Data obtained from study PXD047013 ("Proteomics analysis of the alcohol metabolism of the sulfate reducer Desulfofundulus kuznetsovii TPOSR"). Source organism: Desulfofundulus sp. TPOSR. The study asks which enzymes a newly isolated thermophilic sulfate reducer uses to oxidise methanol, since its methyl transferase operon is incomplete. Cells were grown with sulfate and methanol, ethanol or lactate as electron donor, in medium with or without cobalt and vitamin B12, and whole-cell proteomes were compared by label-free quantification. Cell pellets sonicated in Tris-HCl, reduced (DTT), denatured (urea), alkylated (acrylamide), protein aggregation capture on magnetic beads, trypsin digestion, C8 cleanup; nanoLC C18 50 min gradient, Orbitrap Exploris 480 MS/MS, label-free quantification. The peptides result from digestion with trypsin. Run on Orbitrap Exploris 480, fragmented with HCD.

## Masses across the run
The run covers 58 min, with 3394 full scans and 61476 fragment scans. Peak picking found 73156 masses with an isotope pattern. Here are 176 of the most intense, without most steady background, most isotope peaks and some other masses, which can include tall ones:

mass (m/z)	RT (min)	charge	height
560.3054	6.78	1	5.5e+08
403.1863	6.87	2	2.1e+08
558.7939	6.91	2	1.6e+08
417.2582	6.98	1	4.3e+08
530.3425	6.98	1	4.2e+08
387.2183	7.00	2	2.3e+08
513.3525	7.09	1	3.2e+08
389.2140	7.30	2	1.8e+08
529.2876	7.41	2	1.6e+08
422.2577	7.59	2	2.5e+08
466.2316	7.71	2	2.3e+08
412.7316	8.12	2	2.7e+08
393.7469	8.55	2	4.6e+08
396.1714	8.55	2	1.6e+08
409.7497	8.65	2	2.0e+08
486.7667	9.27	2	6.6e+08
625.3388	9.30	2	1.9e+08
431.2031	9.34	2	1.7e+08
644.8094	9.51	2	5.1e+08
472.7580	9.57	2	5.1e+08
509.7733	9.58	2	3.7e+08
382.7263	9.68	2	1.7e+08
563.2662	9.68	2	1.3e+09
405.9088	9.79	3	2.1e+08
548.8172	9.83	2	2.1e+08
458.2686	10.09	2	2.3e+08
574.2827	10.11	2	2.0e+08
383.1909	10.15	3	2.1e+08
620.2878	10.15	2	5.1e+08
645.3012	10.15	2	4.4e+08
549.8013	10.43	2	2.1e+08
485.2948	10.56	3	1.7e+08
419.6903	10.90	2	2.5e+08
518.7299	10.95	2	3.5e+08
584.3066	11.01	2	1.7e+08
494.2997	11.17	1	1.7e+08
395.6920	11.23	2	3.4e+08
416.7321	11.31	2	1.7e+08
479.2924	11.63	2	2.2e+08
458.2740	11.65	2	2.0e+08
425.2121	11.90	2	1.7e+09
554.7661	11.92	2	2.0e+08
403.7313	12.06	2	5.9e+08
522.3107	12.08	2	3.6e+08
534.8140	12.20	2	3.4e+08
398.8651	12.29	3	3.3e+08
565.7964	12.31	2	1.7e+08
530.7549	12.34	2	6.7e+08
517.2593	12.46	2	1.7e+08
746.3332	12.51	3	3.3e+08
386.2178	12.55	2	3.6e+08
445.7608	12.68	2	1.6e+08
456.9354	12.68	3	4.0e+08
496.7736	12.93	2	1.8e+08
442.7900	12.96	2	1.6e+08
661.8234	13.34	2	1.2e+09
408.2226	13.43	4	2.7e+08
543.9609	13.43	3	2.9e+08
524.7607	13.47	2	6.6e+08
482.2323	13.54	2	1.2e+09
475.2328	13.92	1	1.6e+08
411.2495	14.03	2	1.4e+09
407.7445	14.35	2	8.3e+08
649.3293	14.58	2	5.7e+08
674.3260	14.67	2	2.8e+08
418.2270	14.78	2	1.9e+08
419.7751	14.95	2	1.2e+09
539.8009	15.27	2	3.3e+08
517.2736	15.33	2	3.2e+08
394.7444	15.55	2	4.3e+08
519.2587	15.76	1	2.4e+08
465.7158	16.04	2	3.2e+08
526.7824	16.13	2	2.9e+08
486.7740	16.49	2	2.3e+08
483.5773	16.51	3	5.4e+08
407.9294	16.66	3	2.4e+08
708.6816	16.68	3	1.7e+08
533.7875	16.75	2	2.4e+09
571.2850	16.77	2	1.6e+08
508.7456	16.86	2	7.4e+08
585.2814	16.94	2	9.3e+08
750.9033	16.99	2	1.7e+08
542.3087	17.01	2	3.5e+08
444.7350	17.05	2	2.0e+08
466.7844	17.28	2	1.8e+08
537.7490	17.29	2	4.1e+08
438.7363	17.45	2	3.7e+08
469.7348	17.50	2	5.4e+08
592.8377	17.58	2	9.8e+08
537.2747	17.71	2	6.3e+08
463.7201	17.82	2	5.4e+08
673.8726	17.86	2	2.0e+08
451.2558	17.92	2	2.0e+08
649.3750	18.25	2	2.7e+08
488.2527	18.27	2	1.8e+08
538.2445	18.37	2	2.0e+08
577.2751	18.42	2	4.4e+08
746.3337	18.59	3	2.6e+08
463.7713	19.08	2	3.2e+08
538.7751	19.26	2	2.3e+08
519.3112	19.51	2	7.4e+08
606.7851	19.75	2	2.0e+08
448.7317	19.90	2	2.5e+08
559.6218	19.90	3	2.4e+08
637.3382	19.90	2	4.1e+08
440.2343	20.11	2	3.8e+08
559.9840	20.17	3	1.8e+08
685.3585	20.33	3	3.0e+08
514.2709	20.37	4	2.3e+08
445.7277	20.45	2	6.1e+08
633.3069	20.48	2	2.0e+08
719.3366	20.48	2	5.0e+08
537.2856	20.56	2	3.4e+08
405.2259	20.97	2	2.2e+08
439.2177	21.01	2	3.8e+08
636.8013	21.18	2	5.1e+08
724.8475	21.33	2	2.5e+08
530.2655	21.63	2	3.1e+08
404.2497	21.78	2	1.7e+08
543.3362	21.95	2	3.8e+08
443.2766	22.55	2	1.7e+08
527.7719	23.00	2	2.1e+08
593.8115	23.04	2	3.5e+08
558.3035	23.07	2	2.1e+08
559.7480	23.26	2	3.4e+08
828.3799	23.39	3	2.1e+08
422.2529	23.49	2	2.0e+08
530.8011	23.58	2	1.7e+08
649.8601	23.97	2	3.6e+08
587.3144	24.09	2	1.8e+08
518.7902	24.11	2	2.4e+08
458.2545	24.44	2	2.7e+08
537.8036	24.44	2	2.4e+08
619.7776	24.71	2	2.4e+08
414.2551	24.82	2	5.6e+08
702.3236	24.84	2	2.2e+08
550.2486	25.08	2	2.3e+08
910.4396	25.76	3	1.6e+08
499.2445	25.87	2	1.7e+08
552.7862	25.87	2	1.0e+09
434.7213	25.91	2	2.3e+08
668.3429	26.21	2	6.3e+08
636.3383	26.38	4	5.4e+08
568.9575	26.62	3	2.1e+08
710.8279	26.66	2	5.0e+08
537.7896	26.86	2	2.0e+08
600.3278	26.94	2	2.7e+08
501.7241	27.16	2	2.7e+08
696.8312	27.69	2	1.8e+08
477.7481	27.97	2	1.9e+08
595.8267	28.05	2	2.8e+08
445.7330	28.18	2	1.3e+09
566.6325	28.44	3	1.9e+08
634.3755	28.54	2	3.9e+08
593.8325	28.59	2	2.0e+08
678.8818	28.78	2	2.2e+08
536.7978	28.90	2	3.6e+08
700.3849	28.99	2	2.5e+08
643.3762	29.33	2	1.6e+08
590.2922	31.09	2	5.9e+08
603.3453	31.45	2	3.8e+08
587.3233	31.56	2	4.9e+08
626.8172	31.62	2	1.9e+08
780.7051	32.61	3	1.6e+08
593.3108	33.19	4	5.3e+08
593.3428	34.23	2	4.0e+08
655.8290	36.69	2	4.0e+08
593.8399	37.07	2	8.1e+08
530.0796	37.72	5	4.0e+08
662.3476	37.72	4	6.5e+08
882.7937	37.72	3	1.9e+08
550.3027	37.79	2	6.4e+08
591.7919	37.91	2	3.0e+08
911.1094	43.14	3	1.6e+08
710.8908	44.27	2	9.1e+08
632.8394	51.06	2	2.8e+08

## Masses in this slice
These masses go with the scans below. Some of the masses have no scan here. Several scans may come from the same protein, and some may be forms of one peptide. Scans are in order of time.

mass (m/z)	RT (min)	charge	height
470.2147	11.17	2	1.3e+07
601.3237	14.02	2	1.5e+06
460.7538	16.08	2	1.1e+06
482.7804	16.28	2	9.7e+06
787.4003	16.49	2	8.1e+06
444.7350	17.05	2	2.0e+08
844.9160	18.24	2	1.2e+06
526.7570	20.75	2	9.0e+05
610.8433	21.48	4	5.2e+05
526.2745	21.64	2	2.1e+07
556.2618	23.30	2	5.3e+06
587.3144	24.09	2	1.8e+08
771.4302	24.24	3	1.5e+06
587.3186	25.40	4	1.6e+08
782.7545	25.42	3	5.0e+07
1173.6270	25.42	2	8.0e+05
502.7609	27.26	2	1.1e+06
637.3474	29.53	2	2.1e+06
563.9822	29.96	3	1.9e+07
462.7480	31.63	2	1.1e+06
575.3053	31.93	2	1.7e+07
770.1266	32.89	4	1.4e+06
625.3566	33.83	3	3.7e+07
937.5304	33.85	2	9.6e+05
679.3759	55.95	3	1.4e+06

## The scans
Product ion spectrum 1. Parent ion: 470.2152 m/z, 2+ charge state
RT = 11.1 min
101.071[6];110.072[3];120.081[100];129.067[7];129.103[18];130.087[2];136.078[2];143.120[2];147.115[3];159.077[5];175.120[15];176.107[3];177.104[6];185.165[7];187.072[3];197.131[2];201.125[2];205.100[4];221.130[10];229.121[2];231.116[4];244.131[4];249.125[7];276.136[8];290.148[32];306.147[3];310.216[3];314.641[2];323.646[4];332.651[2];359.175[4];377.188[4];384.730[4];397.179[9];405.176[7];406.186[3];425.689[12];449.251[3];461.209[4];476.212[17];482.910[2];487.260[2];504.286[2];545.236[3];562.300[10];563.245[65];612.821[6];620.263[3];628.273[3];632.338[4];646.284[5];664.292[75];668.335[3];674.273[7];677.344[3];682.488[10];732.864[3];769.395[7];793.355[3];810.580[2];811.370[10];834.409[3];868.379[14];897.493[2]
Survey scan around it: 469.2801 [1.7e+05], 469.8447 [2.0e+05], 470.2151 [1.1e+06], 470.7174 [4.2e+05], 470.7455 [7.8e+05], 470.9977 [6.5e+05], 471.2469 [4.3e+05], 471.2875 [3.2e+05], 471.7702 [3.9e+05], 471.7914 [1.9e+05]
Explained peaks: 101.071 a2, 120.081 Imm-F, 129.067 b2, 159.077 SA internal, 175.120 y1, 177.104 GF-CO internal, 187.072 AD internal, 205.100 GF internal, 221.130 FT-CO internal, 231.116 FT-H2O internal, 249.125 FT internal, 276.136 b3, 290.148 y2, 306.147 GFT internal, 323.646 y6-H2O++, 332.651 y6++, 359.175 b4-H2O, 377.188 b4, 397.179 y7-H2O++, 405.176 y3, 406.186 y7++, 425.689 y8-H2O++, 461.209 precursor-H2O++, 476.212 y4, 545.236 y5-H2O, 563.245 y5, 646.284 y6-H2O, 664.292 y6, 793.355 y7-H2O, 811.370 y7, 868.379 y8
Proposed peptide: AGFTSADDR
Confidence: confident

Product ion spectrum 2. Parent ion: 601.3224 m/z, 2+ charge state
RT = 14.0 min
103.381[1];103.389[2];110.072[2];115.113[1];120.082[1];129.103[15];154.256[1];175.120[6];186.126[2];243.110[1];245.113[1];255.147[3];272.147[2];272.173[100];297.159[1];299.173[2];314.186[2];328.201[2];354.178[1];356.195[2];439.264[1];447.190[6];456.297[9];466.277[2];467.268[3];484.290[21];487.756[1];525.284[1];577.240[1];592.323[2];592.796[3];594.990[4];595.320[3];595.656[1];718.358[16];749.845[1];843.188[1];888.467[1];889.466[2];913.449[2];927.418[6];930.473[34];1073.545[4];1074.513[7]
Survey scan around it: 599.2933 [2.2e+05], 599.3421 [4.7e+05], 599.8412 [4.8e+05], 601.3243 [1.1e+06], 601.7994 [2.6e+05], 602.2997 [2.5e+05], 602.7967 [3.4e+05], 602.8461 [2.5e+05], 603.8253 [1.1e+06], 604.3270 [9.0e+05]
Explained peaks: 175.120 y1, 186.126 b2, 243.110 GQG internal, 255.147 y2-NH3, 272.173 y2, 297.159 b3-NH3, 299.173 QGI internal, 314.186 b3, 354.178 b4-NH3, 356.195 GQGI internal, 447.190 PAYD internal, 456.297 a5, 466.277 b5-H2O, 467.268 b5-NH3, 484.290 b5, 592.323 precursor-H2O++, 718.358 y6, 888.467 y8, 913.449 b9-NH3, 930.473 b9, 1073.545 y10
Proposed peptide: KGQGIPAYDPR
Confidence: confident

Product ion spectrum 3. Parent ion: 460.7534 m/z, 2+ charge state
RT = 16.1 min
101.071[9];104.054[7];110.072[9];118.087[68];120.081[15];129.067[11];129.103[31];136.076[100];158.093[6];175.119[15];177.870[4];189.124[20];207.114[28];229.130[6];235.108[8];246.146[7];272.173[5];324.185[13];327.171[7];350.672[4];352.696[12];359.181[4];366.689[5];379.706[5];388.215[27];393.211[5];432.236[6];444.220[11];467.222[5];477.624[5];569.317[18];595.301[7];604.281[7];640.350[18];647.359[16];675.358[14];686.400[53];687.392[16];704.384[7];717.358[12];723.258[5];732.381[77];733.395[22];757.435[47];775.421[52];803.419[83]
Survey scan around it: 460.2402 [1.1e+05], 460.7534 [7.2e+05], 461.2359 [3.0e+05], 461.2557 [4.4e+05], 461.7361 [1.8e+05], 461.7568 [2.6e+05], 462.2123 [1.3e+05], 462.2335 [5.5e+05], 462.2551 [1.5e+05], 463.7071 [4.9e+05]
Explained peaks: 101.071 AG-CO internal, 118.087 y1, 129.067 AG internal, 136.076 Imm-Y, 189.124 y2, 207.114 a2, 235.108 b2, 246.146 y3, 393.211 b9-H2O++, 675.358 b7, 686.400 y8, 704.384 a8, 732.381 b8, 757.435 y9, 775.421 a9, 803.419 b9
Proposed peptide: YAGRGGLGAV
Confidence: confident

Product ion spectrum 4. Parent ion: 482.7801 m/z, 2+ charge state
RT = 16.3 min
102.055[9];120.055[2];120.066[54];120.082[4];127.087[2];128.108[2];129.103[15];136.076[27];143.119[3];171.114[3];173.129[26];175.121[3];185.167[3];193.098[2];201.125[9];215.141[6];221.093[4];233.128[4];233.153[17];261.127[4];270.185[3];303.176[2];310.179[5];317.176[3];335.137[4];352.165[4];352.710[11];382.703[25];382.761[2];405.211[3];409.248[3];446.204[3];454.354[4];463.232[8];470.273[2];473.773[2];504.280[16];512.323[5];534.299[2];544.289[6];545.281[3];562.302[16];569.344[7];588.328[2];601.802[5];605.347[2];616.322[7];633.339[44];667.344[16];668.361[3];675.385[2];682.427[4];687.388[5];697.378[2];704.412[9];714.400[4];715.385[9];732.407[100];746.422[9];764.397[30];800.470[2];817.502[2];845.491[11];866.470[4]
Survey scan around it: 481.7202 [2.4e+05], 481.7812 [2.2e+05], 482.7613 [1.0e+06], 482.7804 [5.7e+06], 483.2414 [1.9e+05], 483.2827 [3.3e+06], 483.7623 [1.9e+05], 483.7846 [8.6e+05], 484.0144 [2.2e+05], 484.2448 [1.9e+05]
Explained peaks: 102.055 y1-H2O, 120.066 y1, 136.076 Imm-Y, 143.119 VA-CO internal, 171.114 VA internal, 193.098 a2, 215.141 y2-H2O, 221.093 b2, 233.153 y2, 270.185 VAV internal, 317.176 b6++, 335.137 b3, 446.204 b4-NH3, 463.232 b4, 473.773 precursor-H2O++, 544.289 b5-H2O, 562.302 b5, 605.347 a6, 633.339 b6, 704.412 a7, 714.400 b7-H2O, 715.385 b7-NH3, 732.407 b7, 817.502 a8, 845.491 b8
Proposed peptide: YGNKVAVIT
Confidence: confident

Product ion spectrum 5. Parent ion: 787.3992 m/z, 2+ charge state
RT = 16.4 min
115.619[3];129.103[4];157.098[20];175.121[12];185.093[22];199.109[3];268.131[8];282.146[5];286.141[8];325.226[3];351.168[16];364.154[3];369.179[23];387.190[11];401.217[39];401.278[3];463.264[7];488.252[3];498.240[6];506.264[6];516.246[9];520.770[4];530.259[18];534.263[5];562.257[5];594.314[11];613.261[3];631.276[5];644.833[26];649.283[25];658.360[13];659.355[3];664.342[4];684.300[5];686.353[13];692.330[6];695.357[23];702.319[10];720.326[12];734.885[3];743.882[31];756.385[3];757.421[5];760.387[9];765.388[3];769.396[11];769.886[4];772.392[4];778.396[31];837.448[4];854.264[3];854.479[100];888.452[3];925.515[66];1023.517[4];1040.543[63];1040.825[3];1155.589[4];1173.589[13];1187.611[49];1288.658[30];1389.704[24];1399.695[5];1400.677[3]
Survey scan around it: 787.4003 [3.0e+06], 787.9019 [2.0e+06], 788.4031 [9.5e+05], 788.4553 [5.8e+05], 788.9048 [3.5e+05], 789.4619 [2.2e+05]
Explained peaks: 157.098 a2, 175.121 y1, 185.093 b2, 199.109 PT internal, 268.131 b3-H2O, 286.141 b3, 325.226 PVK internal, 364.154 TFD internal, 369.179 b4-H2O, 387.190 b4, 401.217 y3, 463.264 y8++, 506.264 a5, 516.246 b5-H2O, 520.770 y9++, 530.259 y4, 534.263 b5, 562.257 PTTFD internal, 594.314 y10++, 631.276 b6-H2O, 644.833 y11++, 649.283 b6, 658.360 y5, 686.353 y12-H2O++, 692.330 a7, 695.357 y12++, 702.319 b7-H2O, 720.326 b7, 734.885 y13-H2O++, 743.882 y13++, 757.421 y6, 778.396 precursor-H2O++, 837.448 y7-NH3, 854.479 y7, 925.515 y8, 1023.517 y9-NH3, 1040.543 y9, 1155.589 b11-H2O, 1173.589 b11, 1187.611 y10, 1288.658 y11, 1389.704 y12, 1399.695 b13
Proposed peptide: SPTTFDAPVKEPER
Confidence: confident

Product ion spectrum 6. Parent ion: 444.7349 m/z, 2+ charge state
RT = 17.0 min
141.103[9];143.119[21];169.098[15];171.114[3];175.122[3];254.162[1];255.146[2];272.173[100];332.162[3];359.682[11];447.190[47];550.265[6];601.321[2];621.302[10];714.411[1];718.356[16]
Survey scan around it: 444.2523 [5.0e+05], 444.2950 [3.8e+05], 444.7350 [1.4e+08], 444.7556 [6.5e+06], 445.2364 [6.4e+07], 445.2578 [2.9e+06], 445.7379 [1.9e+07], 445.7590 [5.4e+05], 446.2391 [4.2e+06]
Against scan 2, this peptide measures about 313.18 Da lighter. Recurring here: that scan's y1, y2 and y6. Shifted by that mass: scan 2's b5 to 171.114 (b2 here).
Explained peaks: 141.103 PA-CO internal, 143.119 a2, 169.098 PA internal, 171.114 b2, 175.122 y1, 254.162 y2-H2O, 255.146 y2-NH3, 272.173 y2, 332.162 PAY internal, 359.682 y6++, 447.190 PAYD internal, 550.265 y4, 621.302 y5, 718.356 y6
Proposed peptide: GIPAYDPR
Confidence: confident

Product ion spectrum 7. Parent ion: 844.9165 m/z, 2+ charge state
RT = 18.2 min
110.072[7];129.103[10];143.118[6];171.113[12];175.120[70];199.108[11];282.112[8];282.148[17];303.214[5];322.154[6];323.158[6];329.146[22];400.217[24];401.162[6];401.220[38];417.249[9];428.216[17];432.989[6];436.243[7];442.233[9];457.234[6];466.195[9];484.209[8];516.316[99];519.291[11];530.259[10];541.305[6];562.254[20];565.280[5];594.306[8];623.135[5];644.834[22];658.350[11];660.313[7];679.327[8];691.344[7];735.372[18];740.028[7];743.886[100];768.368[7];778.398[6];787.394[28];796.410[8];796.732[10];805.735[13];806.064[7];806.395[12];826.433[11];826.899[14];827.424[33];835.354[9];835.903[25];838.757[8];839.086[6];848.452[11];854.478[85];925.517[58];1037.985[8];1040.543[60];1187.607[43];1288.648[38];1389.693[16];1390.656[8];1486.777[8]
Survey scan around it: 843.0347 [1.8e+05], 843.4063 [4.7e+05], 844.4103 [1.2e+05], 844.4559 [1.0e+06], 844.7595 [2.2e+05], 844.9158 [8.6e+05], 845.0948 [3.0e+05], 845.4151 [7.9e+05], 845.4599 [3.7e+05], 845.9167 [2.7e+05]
Against scan 5, the neutral mass is about 115.03 Da heavier. Recurring here: scan 5's y8, y9, y10, y10++, y11, y11++, y12 and y13++. Shifted by that mass: that scan's b7 to 835.354 (b8 here).
Explained peaks: 171.113 PT-CO internal, 175.120 y1, 199.108 PT internal, 282.112 b3-H2O, 401.162 b4, 401.220 y3, 484.209 b5-H2O, 530.259 y4, 562.254 PTTFD internal, 594.306 y10++, 644.834 y11++, 658.350 y5, 735.372 y13-NH3++, 743.886 y13++, 778.398 y14-H2O++, 787.394 y14++, 835.354 b8, 835.903 precursor-H2O++, 854.478 y7, 925.517 y8, 1040.543 y9, 1187.607 y10, 1288.648 y11, 1389.693 y12, 1486.777 y13
Proposed peptide: DSPTTFDAPVKEPER
Confidence: confident

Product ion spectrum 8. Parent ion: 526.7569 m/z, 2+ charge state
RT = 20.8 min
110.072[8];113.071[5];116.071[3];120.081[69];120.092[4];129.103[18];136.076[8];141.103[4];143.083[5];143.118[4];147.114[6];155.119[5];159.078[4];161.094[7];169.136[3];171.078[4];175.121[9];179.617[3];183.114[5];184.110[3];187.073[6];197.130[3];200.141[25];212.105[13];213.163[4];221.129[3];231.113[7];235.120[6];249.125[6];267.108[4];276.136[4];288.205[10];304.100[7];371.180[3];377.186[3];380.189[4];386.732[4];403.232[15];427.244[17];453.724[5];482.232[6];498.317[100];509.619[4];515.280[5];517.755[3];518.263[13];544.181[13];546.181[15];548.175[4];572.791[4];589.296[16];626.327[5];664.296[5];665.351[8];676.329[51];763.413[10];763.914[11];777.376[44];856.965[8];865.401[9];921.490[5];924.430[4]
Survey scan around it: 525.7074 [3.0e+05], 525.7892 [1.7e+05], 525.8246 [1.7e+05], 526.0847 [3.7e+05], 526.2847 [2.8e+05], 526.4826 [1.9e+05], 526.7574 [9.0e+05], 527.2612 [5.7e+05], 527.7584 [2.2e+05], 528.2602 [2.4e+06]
Against scan 1, this peptide measures about 113.08 Da heavier. Shared peaks include scan 1's b3 and b4. Moved by the same mass: scan 1's y1 to 288.205 (y2 here), y2 to 403.232 (y3 here), y3 to 518.263 (y4 here), y4 to 589.296 (y5 here), y5 to 676.329 (y6 here).
Explained peaks: 120.081 Imm-F, 276.136 b3, 288.205 y2, 377.186 b4, 380.189 y7-H2O++, 403.232 y3, 453.724 y8-H2O++, 482.232 y9-H2O++, 517.755 precursor-H2O++, 518.263 y4, 589.296 y5, 676.329 y6, 777.376 y7
Proposed peptide: AGFTSADDRL
Confidence: confident

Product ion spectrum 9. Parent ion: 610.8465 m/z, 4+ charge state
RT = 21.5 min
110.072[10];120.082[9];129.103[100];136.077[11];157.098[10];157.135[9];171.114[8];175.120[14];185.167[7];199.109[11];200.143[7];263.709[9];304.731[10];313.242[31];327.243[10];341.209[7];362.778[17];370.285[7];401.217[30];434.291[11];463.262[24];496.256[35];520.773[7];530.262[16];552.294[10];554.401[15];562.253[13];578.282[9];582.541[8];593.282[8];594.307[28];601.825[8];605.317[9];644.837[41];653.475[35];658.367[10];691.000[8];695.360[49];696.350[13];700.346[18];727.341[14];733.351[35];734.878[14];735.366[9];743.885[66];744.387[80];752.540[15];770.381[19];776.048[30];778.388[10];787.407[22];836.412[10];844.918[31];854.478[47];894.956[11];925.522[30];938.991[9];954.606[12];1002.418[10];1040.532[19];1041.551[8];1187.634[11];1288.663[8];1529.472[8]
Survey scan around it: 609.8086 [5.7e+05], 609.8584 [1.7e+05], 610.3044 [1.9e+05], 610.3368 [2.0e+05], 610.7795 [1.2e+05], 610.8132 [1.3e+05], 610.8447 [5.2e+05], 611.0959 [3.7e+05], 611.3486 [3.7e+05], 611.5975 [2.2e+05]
Relative to scan 7, the neutral mass is about 751.54 Da heavier. Shared peaks include that scan's y4, y7, y8, y10++, y11, y11++, y13++ and y14++.
Explained peaks: 120.082 Imm-F, 171.114 PT-CO internal, 175.120 y1, 199.109 PT internal, 200.143 KA internal, 327.243 b6++, 370.285 b3, 401.217 y3, 434.291 b8++, 463.262 y8++, 496.256 y13+++, 520.773 y9++, 530.262 y4, 554.401 b5, 562.253 PTTFD internal, 594.307 y10++, 644.837 y11++, 653.475 b6, 695.360 y12++, 734.878 y13-H2O++, 735.366 y13-NH3++, 743.885 y13++, 744.387 y13++ isotope, 752.540 b7, 787.407 y14++, 836.412 y15-NH3++, 844.918 y15++, 854.478 y7, 925.522 y8, 954.606 b9, 1288.663 y11
Proposed peptide: KIKAIVVDSPTTFDAPVKEPER
Confidence: confident

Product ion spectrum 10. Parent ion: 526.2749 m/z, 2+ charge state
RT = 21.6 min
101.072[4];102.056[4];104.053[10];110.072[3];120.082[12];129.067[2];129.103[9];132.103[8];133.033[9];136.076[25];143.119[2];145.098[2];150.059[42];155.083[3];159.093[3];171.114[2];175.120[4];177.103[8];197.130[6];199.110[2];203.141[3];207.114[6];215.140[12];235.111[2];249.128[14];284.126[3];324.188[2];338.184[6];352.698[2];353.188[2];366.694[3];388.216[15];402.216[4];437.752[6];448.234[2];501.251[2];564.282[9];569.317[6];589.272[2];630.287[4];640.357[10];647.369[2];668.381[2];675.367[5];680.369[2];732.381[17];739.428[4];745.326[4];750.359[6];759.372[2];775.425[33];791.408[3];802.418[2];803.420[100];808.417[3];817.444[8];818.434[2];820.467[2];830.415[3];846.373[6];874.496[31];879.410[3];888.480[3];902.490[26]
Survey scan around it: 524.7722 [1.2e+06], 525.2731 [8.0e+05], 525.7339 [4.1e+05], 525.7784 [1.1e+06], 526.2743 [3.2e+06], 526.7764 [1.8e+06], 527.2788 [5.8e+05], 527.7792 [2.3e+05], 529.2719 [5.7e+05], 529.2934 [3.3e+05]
Against scan 3, the neutral mass is about 131.04 Da heavier. Recurring here: that scan's b2, b7, b8 and b9. Moved by the same mass: that scan's y1 to 249.128 (y2 here), y8 to 817.444 (y9 here), y9 to 888.480 (y10 here).
Explained peaks: 101.072 AG-CO internal, 104.053 Imm-M, 129.067 AG internal, 136.076 Imm-Y, 143.119 GL-CO internal, 150.059 y1, 171.114 GL internal, 207.114 a2, 235.111 b2, 249.128 y2, 338.184 b7++, 366.694 b8++, 402.216 b9++, 448.234 b4, 647.369 a7, 675.367 b7, 732.381 b8, 775.425 a9, 803.420 b9, 817.444 y9, 874.496 a10, 888.480 y10, 902.490 b10
Proposed peptide: YAGRGGLGAVM
Confidence: confident

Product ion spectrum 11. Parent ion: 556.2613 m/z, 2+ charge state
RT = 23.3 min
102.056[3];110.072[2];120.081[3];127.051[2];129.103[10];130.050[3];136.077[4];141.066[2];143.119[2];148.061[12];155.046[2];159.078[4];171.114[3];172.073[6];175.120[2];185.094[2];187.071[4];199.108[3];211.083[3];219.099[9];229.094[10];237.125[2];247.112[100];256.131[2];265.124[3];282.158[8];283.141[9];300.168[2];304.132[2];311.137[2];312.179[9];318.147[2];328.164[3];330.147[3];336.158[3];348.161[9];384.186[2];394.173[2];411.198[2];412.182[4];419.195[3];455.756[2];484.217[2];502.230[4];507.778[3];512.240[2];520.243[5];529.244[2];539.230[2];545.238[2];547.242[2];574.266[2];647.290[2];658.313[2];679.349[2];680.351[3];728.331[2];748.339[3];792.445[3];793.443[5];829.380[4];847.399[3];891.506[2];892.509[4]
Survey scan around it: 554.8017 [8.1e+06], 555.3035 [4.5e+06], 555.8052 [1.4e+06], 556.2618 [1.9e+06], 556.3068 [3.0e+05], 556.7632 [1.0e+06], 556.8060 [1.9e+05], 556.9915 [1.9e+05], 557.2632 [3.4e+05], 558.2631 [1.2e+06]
Explained peaks: 136.077 Imm-Y, 155.046 b2-NH3, 171.114 TP-CO internal, 172.073 b2, 199.108 TP internal, 211.083 b3-H2O, 229.094 b3, 247.112 y2, 300.168 a4, 311.137 b4-NH3, 318.147 TYA-H2O internal, 328.164 b4, 330.147 y3-H2O, 336.158 TYA internal, 348.161 y3, 411.198 b5-H2O, 412.182 b5-NH3, 520.243 y5, 574.266 b6-H2O, 847.399 b9-H2O
Proposed peptide: GNGVTYATTPM
Confidence: confident

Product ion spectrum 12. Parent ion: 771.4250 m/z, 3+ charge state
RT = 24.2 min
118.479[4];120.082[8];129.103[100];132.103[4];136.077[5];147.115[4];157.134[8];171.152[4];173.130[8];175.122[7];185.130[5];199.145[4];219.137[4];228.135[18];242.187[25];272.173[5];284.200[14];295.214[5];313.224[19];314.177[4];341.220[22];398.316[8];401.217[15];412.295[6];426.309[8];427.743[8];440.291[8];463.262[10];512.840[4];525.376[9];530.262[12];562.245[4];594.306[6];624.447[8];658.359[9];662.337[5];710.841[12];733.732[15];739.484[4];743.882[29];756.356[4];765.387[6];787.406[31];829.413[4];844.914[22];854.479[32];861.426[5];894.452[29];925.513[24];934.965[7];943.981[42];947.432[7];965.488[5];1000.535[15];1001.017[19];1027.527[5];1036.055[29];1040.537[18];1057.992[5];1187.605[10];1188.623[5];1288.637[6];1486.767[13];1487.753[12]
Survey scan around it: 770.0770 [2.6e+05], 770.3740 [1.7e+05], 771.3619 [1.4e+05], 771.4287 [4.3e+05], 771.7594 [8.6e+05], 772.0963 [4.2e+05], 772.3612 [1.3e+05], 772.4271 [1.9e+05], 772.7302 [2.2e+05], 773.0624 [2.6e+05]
Compared with scan 9, the neutral mass is about 128.10 Da lighter. The peaks in common include that scan's y7, y8, y8++, y10++, y11, y13++, y14++ and y15++. Moved by the same mass: scan 9's b3 to 242.187 (b2 here), b6 to 525.376 (b5 here), b7 to 624.447 (b6 here).
Explained peaks: 120.082 Imm-F, 157.134 AI-CO internal, 171.152 VV-CO internal, 175.122 y1, 185.130 AI internal, 199.145 VV internal, 242.187 b2, 284.200 AIV internal, 295.214 b3-H2O, 313.224 b3, 398.316 a4, 401.217 y3, 412.295 KAIV internal, 426.309 b4, 427.743 y7++, 463.262 y8++, 525.376 b5, 530.262 y4, 594.306 y10++, 624.447 b6, 658.359 y5, 733.732 y20+++, 739.484 b7, 743.882 y13++, 787.406 y14++, 844.914 y15++, 854.479 y7, 894.452 y16++, 925.513 y8, 934.965 y17-H2O++, 943.981 y17++, 1000.535 y18++, 1027.527 y19-NH3++, 1036.055 y19++, 1040.537 y9, 1187.605 y10, 1288.637 y11, 1486.767 y13
Proposed peptide: IKAIVVDSPTTFDAPVKEPER
Confidence: confident

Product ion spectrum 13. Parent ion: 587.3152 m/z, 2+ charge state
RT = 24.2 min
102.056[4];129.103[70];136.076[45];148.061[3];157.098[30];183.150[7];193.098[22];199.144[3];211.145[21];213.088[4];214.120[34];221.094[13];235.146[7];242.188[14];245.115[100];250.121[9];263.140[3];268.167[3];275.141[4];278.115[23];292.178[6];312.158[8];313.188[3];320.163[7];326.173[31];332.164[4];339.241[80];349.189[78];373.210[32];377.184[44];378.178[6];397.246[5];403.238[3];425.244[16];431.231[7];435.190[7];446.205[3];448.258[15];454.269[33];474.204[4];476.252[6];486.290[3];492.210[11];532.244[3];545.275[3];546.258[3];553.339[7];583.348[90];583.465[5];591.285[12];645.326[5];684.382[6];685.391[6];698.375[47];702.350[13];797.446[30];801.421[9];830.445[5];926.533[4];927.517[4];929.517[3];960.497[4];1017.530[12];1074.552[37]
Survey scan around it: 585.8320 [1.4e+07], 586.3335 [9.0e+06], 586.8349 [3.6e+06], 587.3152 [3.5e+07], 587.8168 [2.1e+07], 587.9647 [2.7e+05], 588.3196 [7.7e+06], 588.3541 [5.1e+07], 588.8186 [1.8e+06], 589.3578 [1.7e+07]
Explained peaks: 102.056 Imm-E, 129.103 a2, 136.076 Imm-Y, 148.061 y1, 157.098 b2, 183.150 PL-CO internal, 193.098 GY-CO internal, 211.145 PL internal, 213.088 DP internal, 214.120 b3, 221.094 GY internal, 235.146 YV-CO internal, 242.188 LK internal, 245.115 y2, 263.140 YV internal, 278.115 GGY internal, 292.178 y5++, 312.158 VDP internal, 320.163 GYV internal, 326.173 DPL internal, 339.241 PLK internal, 349.189 a4, 373.210 y3, 377.184 b4, 425.244 VDPL internal, 435.190 GYVD internal, 448.258 a5, 454.269 DPLK internal, 476.252 b5, 486.290 y4, 583.348 y5, 591.285 b6, 698.375 y6, 797.446 y7, 801.421 b8, 929.517 b9, 1017.530 y9, 1074.552 y10
Proposed peptide: VGGYVDPLKPE
Confidence: confident

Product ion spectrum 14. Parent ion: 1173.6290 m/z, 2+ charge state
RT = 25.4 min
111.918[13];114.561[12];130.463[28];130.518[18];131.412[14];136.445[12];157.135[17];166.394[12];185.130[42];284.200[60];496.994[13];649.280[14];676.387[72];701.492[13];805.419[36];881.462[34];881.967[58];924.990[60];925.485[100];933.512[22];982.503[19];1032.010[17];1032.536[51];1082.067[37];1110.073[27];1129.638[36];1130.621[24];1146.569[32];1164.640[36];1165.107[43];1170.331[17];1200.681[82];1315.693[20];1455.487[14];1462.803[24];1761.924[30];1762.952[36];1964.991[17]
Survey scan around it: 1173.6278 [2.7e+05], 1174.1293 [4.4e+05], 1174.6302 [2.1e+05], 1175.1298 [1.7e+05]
Explained peaks: 157.135 a2, 185.130 b2, 284.200 b3, 676.387 y5, 805.419 y6, 881.462 y15++, 881.967 y15++ isotope, 924.990 y16++, 925.485 y16++ isotope, 933.512 y7, 982.503 y17++, 1032.010 y18++, 1129.638 y9, 1146.569 b11, 1165.107 precursor-NH3++, 1200.681 y10, 1315.693 y11, 1761.924 y15
Proposed peptide: AIVVDSPTTFDAPVKEPERFK
Confidence: confident

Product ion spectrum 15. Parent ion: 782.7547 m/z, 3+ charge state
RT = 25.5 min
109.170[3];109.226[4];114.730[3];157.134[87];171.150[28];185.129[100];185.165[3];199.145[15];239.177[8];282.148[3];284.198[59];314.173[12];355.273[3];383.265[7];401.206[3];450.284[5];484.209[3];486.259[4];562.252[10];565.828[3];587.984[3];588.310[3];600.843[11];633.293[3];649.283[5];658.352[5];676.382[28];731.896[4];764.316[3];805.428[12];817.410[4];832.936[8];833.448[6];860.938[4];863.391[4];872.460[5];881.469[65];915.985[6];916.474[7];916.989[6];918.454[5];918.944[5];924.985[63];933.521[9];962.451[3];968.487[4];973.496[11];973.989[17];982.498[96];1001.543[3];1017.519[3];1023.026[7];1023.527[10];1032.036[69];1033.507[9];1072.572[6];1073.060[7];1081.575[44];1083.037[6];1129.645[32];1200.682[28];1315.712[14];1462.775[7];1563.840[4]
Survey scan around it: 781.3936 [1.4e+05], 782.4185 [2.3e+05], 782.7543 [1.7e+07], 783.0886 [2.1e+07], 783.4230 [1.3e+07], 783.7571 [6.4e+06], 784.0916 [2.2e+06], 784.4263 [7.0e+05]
Same neutral mass as scan 14, in a different charge state and at about the same time. Shared peaks include scan 14's y6, y7, y9, y10, y11, y15++, y16++ and y17++.
Explained peaks: 157.134 a2, 171.150 VV-CO internal, 185.129 b2, 199.145 VV internal, 284.198 b3, 314.173 VVD internal, 355.273 a4, 383.265 b4, 401.206 VVDS internal, 450.284 y3, 562.252 PTTFD internal, 600.843 y10++, 633.293 PTTFDA internal, 658.352 y11++, 676.382 y5, 731.896 y12++, 805.428 y6, 832.936 y14++, 872.460 y15-H2O++, 881.469 y15++, 915.985 y16-H2O++, 916.474 y16-NH3++, 924.985 y16++, 933.521 y7, 973.496 y17-H2O++, 973.989 y17-NH3++, 982.498 y17++, 1023.026 y18-H2O++, 1023.527 y18-NH3++, 1032.036 y18++, 1072.572 y19-H2O++, 1073.060 y19-NH3++, 1081.575 y19++, 1129.645 y9, 1200.682 y10, 1315.712 y11, 1462.775 y12, 1563.840 y13
Proposed peptide: AIVVDSPTTFDAPVKEPERFK
Confidence: confident

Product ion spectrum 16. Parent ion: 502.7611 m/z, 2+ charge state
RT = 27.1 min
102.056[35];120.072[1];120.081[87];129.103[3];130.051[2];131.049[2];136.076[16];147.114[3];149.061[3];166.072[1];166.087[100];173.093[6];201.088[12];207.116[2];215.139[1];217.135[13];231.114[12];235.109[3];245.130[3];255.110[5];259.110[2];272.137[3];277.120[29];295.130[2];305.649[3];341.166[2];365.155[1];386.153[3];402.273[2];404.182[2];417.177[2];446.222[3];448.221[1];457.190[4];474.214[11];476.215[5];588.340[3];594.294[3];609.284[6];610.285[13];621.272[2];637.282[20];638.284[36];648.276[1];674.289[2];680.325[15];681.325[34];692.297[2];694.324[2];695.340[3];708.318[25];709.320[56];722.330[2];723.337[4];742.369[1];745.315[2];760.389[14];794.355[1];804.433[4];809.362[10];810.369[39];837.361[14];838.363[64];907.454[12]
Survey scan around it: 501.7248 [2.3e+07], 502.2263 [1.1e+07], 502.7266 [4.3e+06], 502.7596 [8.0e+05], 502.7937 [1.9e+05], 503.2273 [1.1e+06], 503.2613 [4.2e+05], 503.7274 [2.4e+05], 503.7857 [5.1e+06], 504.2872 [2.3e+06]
Explained peaks: 102.056 Imm-E, 120.081 Imm-F, 129.103 y1-H2O, 147.114 y1, 217.135 a2, 245.130 b2, 402.273 y4, 417.177 b4, 588.340 y6, 674.289 b7, 742.369 y8-H2O, 745.315 b8, 760.389 y8, 907.454 y9
Proposed peptide: PFGDGEAAIK
Confidence: likely

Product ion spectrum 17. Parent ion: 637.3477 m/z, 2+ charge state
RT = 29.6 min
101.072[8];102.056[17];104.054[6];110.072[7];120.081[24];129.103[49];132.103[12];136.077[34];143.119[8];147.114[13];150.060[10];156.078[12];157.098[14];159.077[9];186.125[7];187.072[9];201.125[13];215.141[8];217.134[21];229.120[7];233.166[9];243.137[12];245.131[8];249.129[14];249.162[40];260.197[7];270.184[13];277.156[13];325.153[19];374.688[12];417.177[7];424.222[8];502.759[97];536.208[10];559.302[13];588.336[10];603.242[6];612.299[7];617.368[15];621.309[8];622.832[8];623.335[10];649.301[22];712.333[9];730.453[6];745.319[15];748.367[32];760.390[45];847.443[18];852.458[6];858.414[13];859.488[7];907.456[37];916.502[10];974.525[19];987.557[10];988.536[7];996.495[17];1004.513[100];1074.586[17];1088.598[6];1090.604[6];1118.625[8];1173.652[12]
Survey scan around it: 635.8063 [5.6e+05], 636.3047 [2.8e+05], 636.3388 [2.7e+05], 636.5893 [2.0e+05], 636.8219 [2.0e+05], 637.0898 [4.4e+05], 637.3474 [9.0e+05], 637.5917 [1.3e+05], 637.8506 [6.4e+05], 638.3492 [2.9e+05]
Explained peaks: 102.056 Imm-E, 120.081 Imm-F, 129.103 a2, 147.114 y1, 157.098 b2, 159.077 GE-CO internal, 187.072 GE internal, 217.134 PF-CO internal, 245.131 PF internal, 260.197 y2, 270.184 b3, 417.177 PFGD internal, 502.759 y10++, 559.302 y11++, 588.336 y6, 603.242 PFGDGE internal, 760.390 y8, 907.456 y9, 996.495 b11-H2O, 1004.513 y10
Proposed peptide: GVIPFGDGEAAIK
Confidence: confident

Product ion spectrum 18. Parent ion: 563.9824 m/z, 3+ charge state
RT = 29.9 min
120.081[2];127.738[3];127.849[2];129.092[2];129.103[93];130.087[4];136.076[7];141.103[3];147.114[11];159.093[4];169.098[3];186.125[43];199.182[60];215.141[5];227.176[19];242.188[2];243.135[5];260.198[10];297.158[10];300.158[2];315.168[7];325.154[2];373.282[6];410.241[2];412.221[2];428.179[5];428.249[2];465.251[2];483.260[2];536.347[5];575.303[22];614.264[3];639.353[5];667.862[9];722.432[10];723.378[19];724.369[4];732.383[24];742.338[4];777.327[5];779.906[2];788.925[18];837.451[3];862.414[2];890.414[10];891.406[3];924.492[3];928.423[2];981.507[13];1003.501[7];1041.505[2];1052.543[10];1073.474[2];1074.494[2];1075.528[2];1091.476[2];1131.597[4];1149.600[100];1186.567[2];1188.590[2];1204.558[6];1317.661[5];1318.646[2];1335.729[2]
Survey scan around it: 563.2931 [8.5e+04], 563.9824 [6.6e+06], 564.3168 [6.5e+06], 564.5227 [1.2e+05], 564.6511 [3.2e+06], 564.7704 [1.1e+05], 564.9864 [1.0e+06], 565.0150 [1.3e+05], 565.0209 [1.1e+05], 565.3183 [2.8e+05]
Explained peaks: 129.103 y1-H2O, 130.087 y1-NH3, 136.076 Imm-Y, 141.103 PA-CO internal, 147.114 y1, 159.093 Imm-W, 169.098 PA internal, 186.125 GK internal, 199.182 a2, 215.141 LE-CO internal, 227.176 b2, 242.188 y2-H2O, 243.135 LE internal, 260.198 y2, 297.158 EGK-H2O internal, 300.158 LEG internal, 315.168 EGK internal, 373.282 y3, 412.221 EGKP internal, 428.179 PAGSD internal, 536.347 y4, 575.303 y10++, 614.264 PAGSDW internal, 639.353 y11++, 667.862 y12++, 722.432 y5, 723.378 y13-H2O++, 732.383 y13++, 788.925 y14++, 837.451 y6, 924.492 y7, 981.507 y8, 1052.543 y9, 1131.597 y10-H2O, 1149.600 y10, 1317.661 b12
Proposed peptide: ILEGKPAGSDWYLLK
Confidence: confident

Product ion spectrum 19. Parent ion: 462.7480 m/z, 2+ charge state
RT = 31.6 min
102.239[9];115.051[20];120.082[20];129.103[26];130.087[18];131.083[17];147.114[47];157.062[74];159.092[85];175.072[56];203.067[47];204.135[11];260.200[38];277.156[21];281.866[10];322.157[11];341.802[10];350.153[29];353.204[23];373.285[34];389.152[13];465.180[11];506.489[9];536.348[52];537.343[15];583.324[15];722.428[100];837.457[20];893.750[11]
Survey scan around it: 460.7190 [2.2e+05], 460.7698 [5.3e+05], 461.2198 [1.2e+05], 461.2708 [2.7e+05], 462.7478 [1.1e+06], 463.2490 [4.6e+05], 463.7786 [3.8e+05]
Compared with scan 18, the neutral mass is about 765.44 Da lighter. Shared peaks include that scan's y1, y2, y3, y4, y5 and y6.
Explained peaks: 129.103 y1-H2O, 130.087 y1-NH3, 147.114 y1, 159.092 Imm-W, 175.072 a2, 203.067 b2, 260.200 y2, 277.156 YL internal, 322.157 WY-CO internal, 350.153 WY internal, 353.204 y5-NH3++, 373.285 y3, 389.152 b3, 465.180 DWY internal, 536.348 y4, 722.428 y5, 837.457 y6
Proposed peptide: SDWYLLK
Confidence: confident

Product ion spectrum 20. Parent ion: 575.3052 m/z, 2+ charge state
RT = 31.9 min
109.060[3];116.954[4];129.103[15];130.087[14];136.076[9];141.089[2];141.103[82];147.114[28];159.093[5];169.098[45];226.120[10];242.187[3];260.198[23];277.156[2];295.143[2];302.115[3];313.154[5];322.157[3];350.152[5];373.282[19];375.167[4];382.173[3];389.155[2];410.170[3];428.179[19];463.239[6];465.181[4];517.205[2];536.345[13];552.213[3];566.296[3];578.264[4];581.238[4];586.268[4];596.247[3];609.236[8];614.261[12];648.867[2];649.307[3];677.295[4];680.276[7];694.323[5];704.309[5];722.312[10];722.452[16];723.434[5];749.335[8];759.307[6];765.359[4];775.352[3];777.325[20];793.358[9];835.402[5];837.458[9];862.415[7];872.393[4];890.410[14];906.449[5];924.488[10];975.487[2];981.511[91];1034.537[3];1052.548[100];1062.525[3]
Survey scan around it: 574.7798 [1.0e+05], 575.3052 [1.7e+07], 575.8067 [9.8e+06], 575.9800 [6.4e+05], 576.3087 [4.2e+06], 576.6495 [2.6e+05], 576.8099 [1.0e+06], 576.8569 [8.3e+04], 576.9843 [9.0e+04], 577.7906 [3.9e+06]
Relative to scan 19, this peptide measures about 225.11 Da heavier. Recurring here: that scan's y1, y2, y3, y4 and y6. Shifted by that mass: scan 19's b2 to 428.179 (b5 here), b3 to 614.261 (b6 here).
Explained peaks: 129.103 y1-H2O, 130.087 y1-NH3, 136.076 Imm-Y, 141.103 a2, 147.114 y1, 159.093 Imm-W, 169.098 b2, 226.120 b3, 242.187 y2-H2O, 260.198 y2, 277.156 YL internal, 295.143 b4-H2O, 302.115 DW internal, 313.154 b4, 322.157 WY-CO internal, 350.152 WY internal, 373.282 y3, 410.170 b5-H2O, 428.179 b5, 463.239 WYL internal, 465.181 DWY internal, 536.345 y4, 552.213 SDWY internal, 566.296 precursor-H2O++, 578.264 DWYL internal, 586.268 a6, 596.247 b6-H2O, 614.261 b6, 749.335 a7, 759.307 b7-H2O, 777.325 b7, 837.458 y6, 862.415 a8, 872.393 b8-H2O, 890.410 b8, 924.488 y7, 981.511 y8, 1034.537 y9-H2O, 1052.548 y9
Proposed peptide: PAGSDWYLLK
Confidence: confident

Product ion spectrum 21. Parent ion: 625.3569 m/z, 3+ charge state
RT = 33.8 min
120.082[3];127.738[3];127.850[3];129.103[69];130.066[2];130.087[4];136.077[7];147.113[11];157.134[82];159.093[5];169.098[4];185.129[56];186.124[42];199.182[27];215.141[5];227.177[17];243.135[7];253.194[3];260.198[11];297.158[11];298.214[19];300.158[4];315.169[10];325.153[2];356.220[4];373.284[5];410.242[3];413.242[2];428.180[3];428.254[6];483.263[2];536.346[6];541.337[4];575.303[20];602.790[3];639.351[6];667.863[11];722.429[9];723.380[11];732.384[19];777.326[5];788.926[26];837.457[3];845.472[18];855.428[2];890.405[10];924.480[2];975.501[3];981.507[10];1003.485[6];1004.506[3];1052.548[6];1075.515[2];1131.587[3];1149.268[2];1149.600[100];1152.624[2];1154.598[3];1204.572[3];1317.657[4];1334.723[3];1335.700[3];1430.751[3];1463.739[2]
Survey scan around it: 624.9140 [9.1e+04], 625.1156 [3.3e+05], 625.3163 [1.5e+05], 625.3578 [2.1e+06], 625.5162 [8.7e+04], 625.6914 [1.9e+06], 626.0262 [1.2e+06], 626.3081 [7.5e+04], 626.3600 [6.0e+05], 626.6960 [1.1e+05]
Against scan 18, the neutral mass is about 184.12 Da heavier. The peaks in common include scan 18's y8, y9, y10, y10++, y11++, y12++, y13++ and y14++.
Explained peaks: 129.103 y1-H2O, 130.087 y1-NH3, 136.077 Imm-Y, 147.113 y1, 157.134 a2, 159.093 Imm-W, 169.098 PA internal, 185.129 b2, 186.124 GK internal, 199.182 II-CO internal, 215.141 LE-CO internal, 227.177 II internal, 243.135 LE internal, 260.198 y2, 297.158 EGK-H2O internal, 298.214 b3, 300.158 LEG internal, 315.169 EGK internal, 356.220 ILE internal, 373.284 y3, 413.242 ILEG internal, 428.180 PAGSD internal, 428.254 LEGK internal, 536.346 y4, 575.303 y10++, 639.351 y11++, 667.863 y12++, 722.429 y5, 723.380 y13-H2O++, 732.384 y13++, 788.926 y14++, 837.457 y6, 845.472 y15++, 924.480 y7, 981.507 y8, 1052.548 y9, 1131.587 y10-H2O, 1149.600 y10, 1152.624 b12, 1334.723 y12
Proposed peptide: AIILEGKPAGSDWYLLK
Confidence: confident

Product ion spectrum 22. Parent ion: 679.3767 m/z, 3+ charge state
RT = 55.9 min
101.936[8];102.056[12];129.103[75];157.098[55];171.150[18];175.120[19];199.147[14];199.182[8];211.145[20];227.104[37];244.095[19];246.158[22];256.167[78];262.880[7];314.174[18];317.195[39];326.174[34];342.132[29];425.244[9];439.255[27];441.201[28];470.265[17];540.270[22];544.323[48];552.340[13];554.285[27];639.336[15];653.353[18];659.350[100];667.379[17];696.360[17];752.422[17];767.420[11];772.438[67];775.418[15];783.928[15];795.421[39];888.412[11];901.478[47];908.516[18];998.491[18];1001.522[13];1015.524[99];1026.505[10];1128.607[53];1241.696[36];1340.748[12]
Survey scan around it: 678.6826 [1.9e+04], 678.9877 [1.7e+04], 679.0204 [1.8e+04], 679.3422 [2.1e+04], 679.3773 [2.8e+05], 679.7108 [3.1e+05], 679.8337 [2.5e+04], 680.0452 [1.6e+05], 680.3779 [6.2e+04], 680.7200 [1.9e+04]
Explained peaks: 102.056 Imm-E, 129.103 a2, 157.098 b2, 171.150 VV-CO internal, 175.120 y1, 199.147 VV internal, 227.104 PE internal, 244.095 NE internal, 246.158 y2, 256.167 b3, 314.174 VVD internal, 317.195 y3, 326.174 PEV internal, 342.132 DPE internal, 439.255 PEVL internal, 441.201 VDPE internal, 470.265 b5, 544.323 y5, 552.340 PEVLL internal, 659.350 y6, 696.360 b7, 772.438 y7, 775.418 y14-NH3++, 783.928 y14++, 901.478 y8, 908.516 b9, 998.491 y9-NH3, 1015.524 y9, 1128.607 y10, 1241.696 y11
Proposed peptide: GVVVDPEVLLNELDNLAAR
Confidence: confident

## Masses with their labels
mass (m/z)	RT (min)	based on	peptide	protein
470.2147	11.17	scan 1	AGFTSADDR	Aldehyde:ferredoxin oxidoreductase (A0A1M6EA57)
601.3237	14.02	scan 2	KGQGIPAYDPR	Aldehyde:ferredoxin oxidoreductase (A0A1M6EA57)
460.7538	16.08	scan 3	YAGRGGLGAV	Aldehyde:ferredoxin oxidoreductase (A0A1M6EA57)
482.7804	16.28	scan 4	YGNKVAVIT	Aldehyde:ferredoxin oxidoreductase (A0A1M6EA57)
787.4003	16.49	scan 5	SPTTFDAPVKEPER	Aldehyde:ferredoxin oxidoreductase (A0A1M6EA57)
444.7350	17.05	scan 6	GIPAYDPR	Aldehyde:ferredoxin oxidoreductase (A0A1M6EA57)
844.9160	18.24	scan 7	DSPTTFDAPVKEPER	Aldehyde:ferredoxin oxidoreductase (A0A1M6EA57)
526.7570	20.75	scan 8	AGFTSADDRL	Aldehyde:ferredoxin oxidoreductase (A0A1M6EA57)
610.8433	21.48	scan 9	KIKAIVVDSPTTFDAPVKEPER	Aldehyde:ferredoxin oxidoreductase (A0A1M6EA57)
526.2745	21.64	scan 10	YAGRGGLGAVM	Aldehyde:ferredoxin oxidoreductase (A0A1M6EA57)
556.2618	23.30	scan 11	GNGVTYATTPM	Aldehyde:ferredoxin oxidoreductase (A0A1M6EA57)
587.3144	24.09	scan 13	VGGYVDPLKPE	Aldehyde:ferredoxin oxidoreductase (A0A1M6EA57)
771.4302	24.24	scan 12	IKAIVVDSPTTFDAPVKEPER	Aldehyde:ferredoxin oxidoreductase (A0A1M6EA57)
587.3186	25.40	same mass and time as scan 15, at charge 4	AIVVDSPTTFDAPVKEPERFK	Aldehyde:ferredoxin oxidoreductase (A0A1M6EA57)
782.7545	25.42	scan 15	AIVVDSPTTFDAPVKEPERFK	Aldehyde:ferredoxin oxidoreductase (A0A1M6EA57)
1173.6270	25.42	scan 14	AIVVDSPTTFDAPVKEPERFK	Aldehyde:ferredoxin oxidoreductase (A0A1M6EA57)
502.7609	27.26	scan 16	PFGDGEAAIK (uncertain)	Aldehyde:ferredoxin oxidoreductase (A0A1M6EA57), if the peptide is right
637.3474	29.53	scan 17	GVIPFGDGEAAIK	Aldehyde:ferredoxin oxidoreductase (A0A1M6EA57)
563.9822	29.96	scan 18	ILEGKPAGSDWYLLK	Aldehyde:ferredoxin oxidoreductase (A0A1M6EA57)
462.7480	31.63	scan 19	SDWYLLK	Aldehyde:ferredoxin oxidoreductase (A0A1M6EA57)
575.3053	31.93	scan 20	PAGSDWYLLK	Aldehyde:ferredoxin oxidoreductase (A0A1M6EA57)
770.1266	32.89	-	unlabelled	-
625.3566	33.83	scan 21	AIILEGKPAGSDWYLLK	Aldehyde:ferredoxin oxidoreductase (A0A1M6EA57)
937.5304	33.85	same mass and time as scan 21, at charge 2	AIILEGKPAGSDWYLLK	Aldehyde:ferredoxin oxidoreductase (A0A1M6EA57)
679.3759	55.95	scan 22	GVVVDPEVLLNELDNLAAR	purA

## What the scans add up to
- Scans 1, 2, 3, 4, 5, 6, 7, 8, 9, 10, 11, 12, 13, 14, 15, 17, 18, 19, 20 and 21: 19 peptides of Aldehyde:ferredoxin oxidoreductase (SAMN02745219_01163, A0A1M6EA57, Desulfofundulus thermosubterraneus). These scans cover residues 104-120, 150-158, 184-194, 198-221, 366-378, 413-423, 427-437, 454-464 and 538-547 of its 576 residues. Scan 16 may belong here too.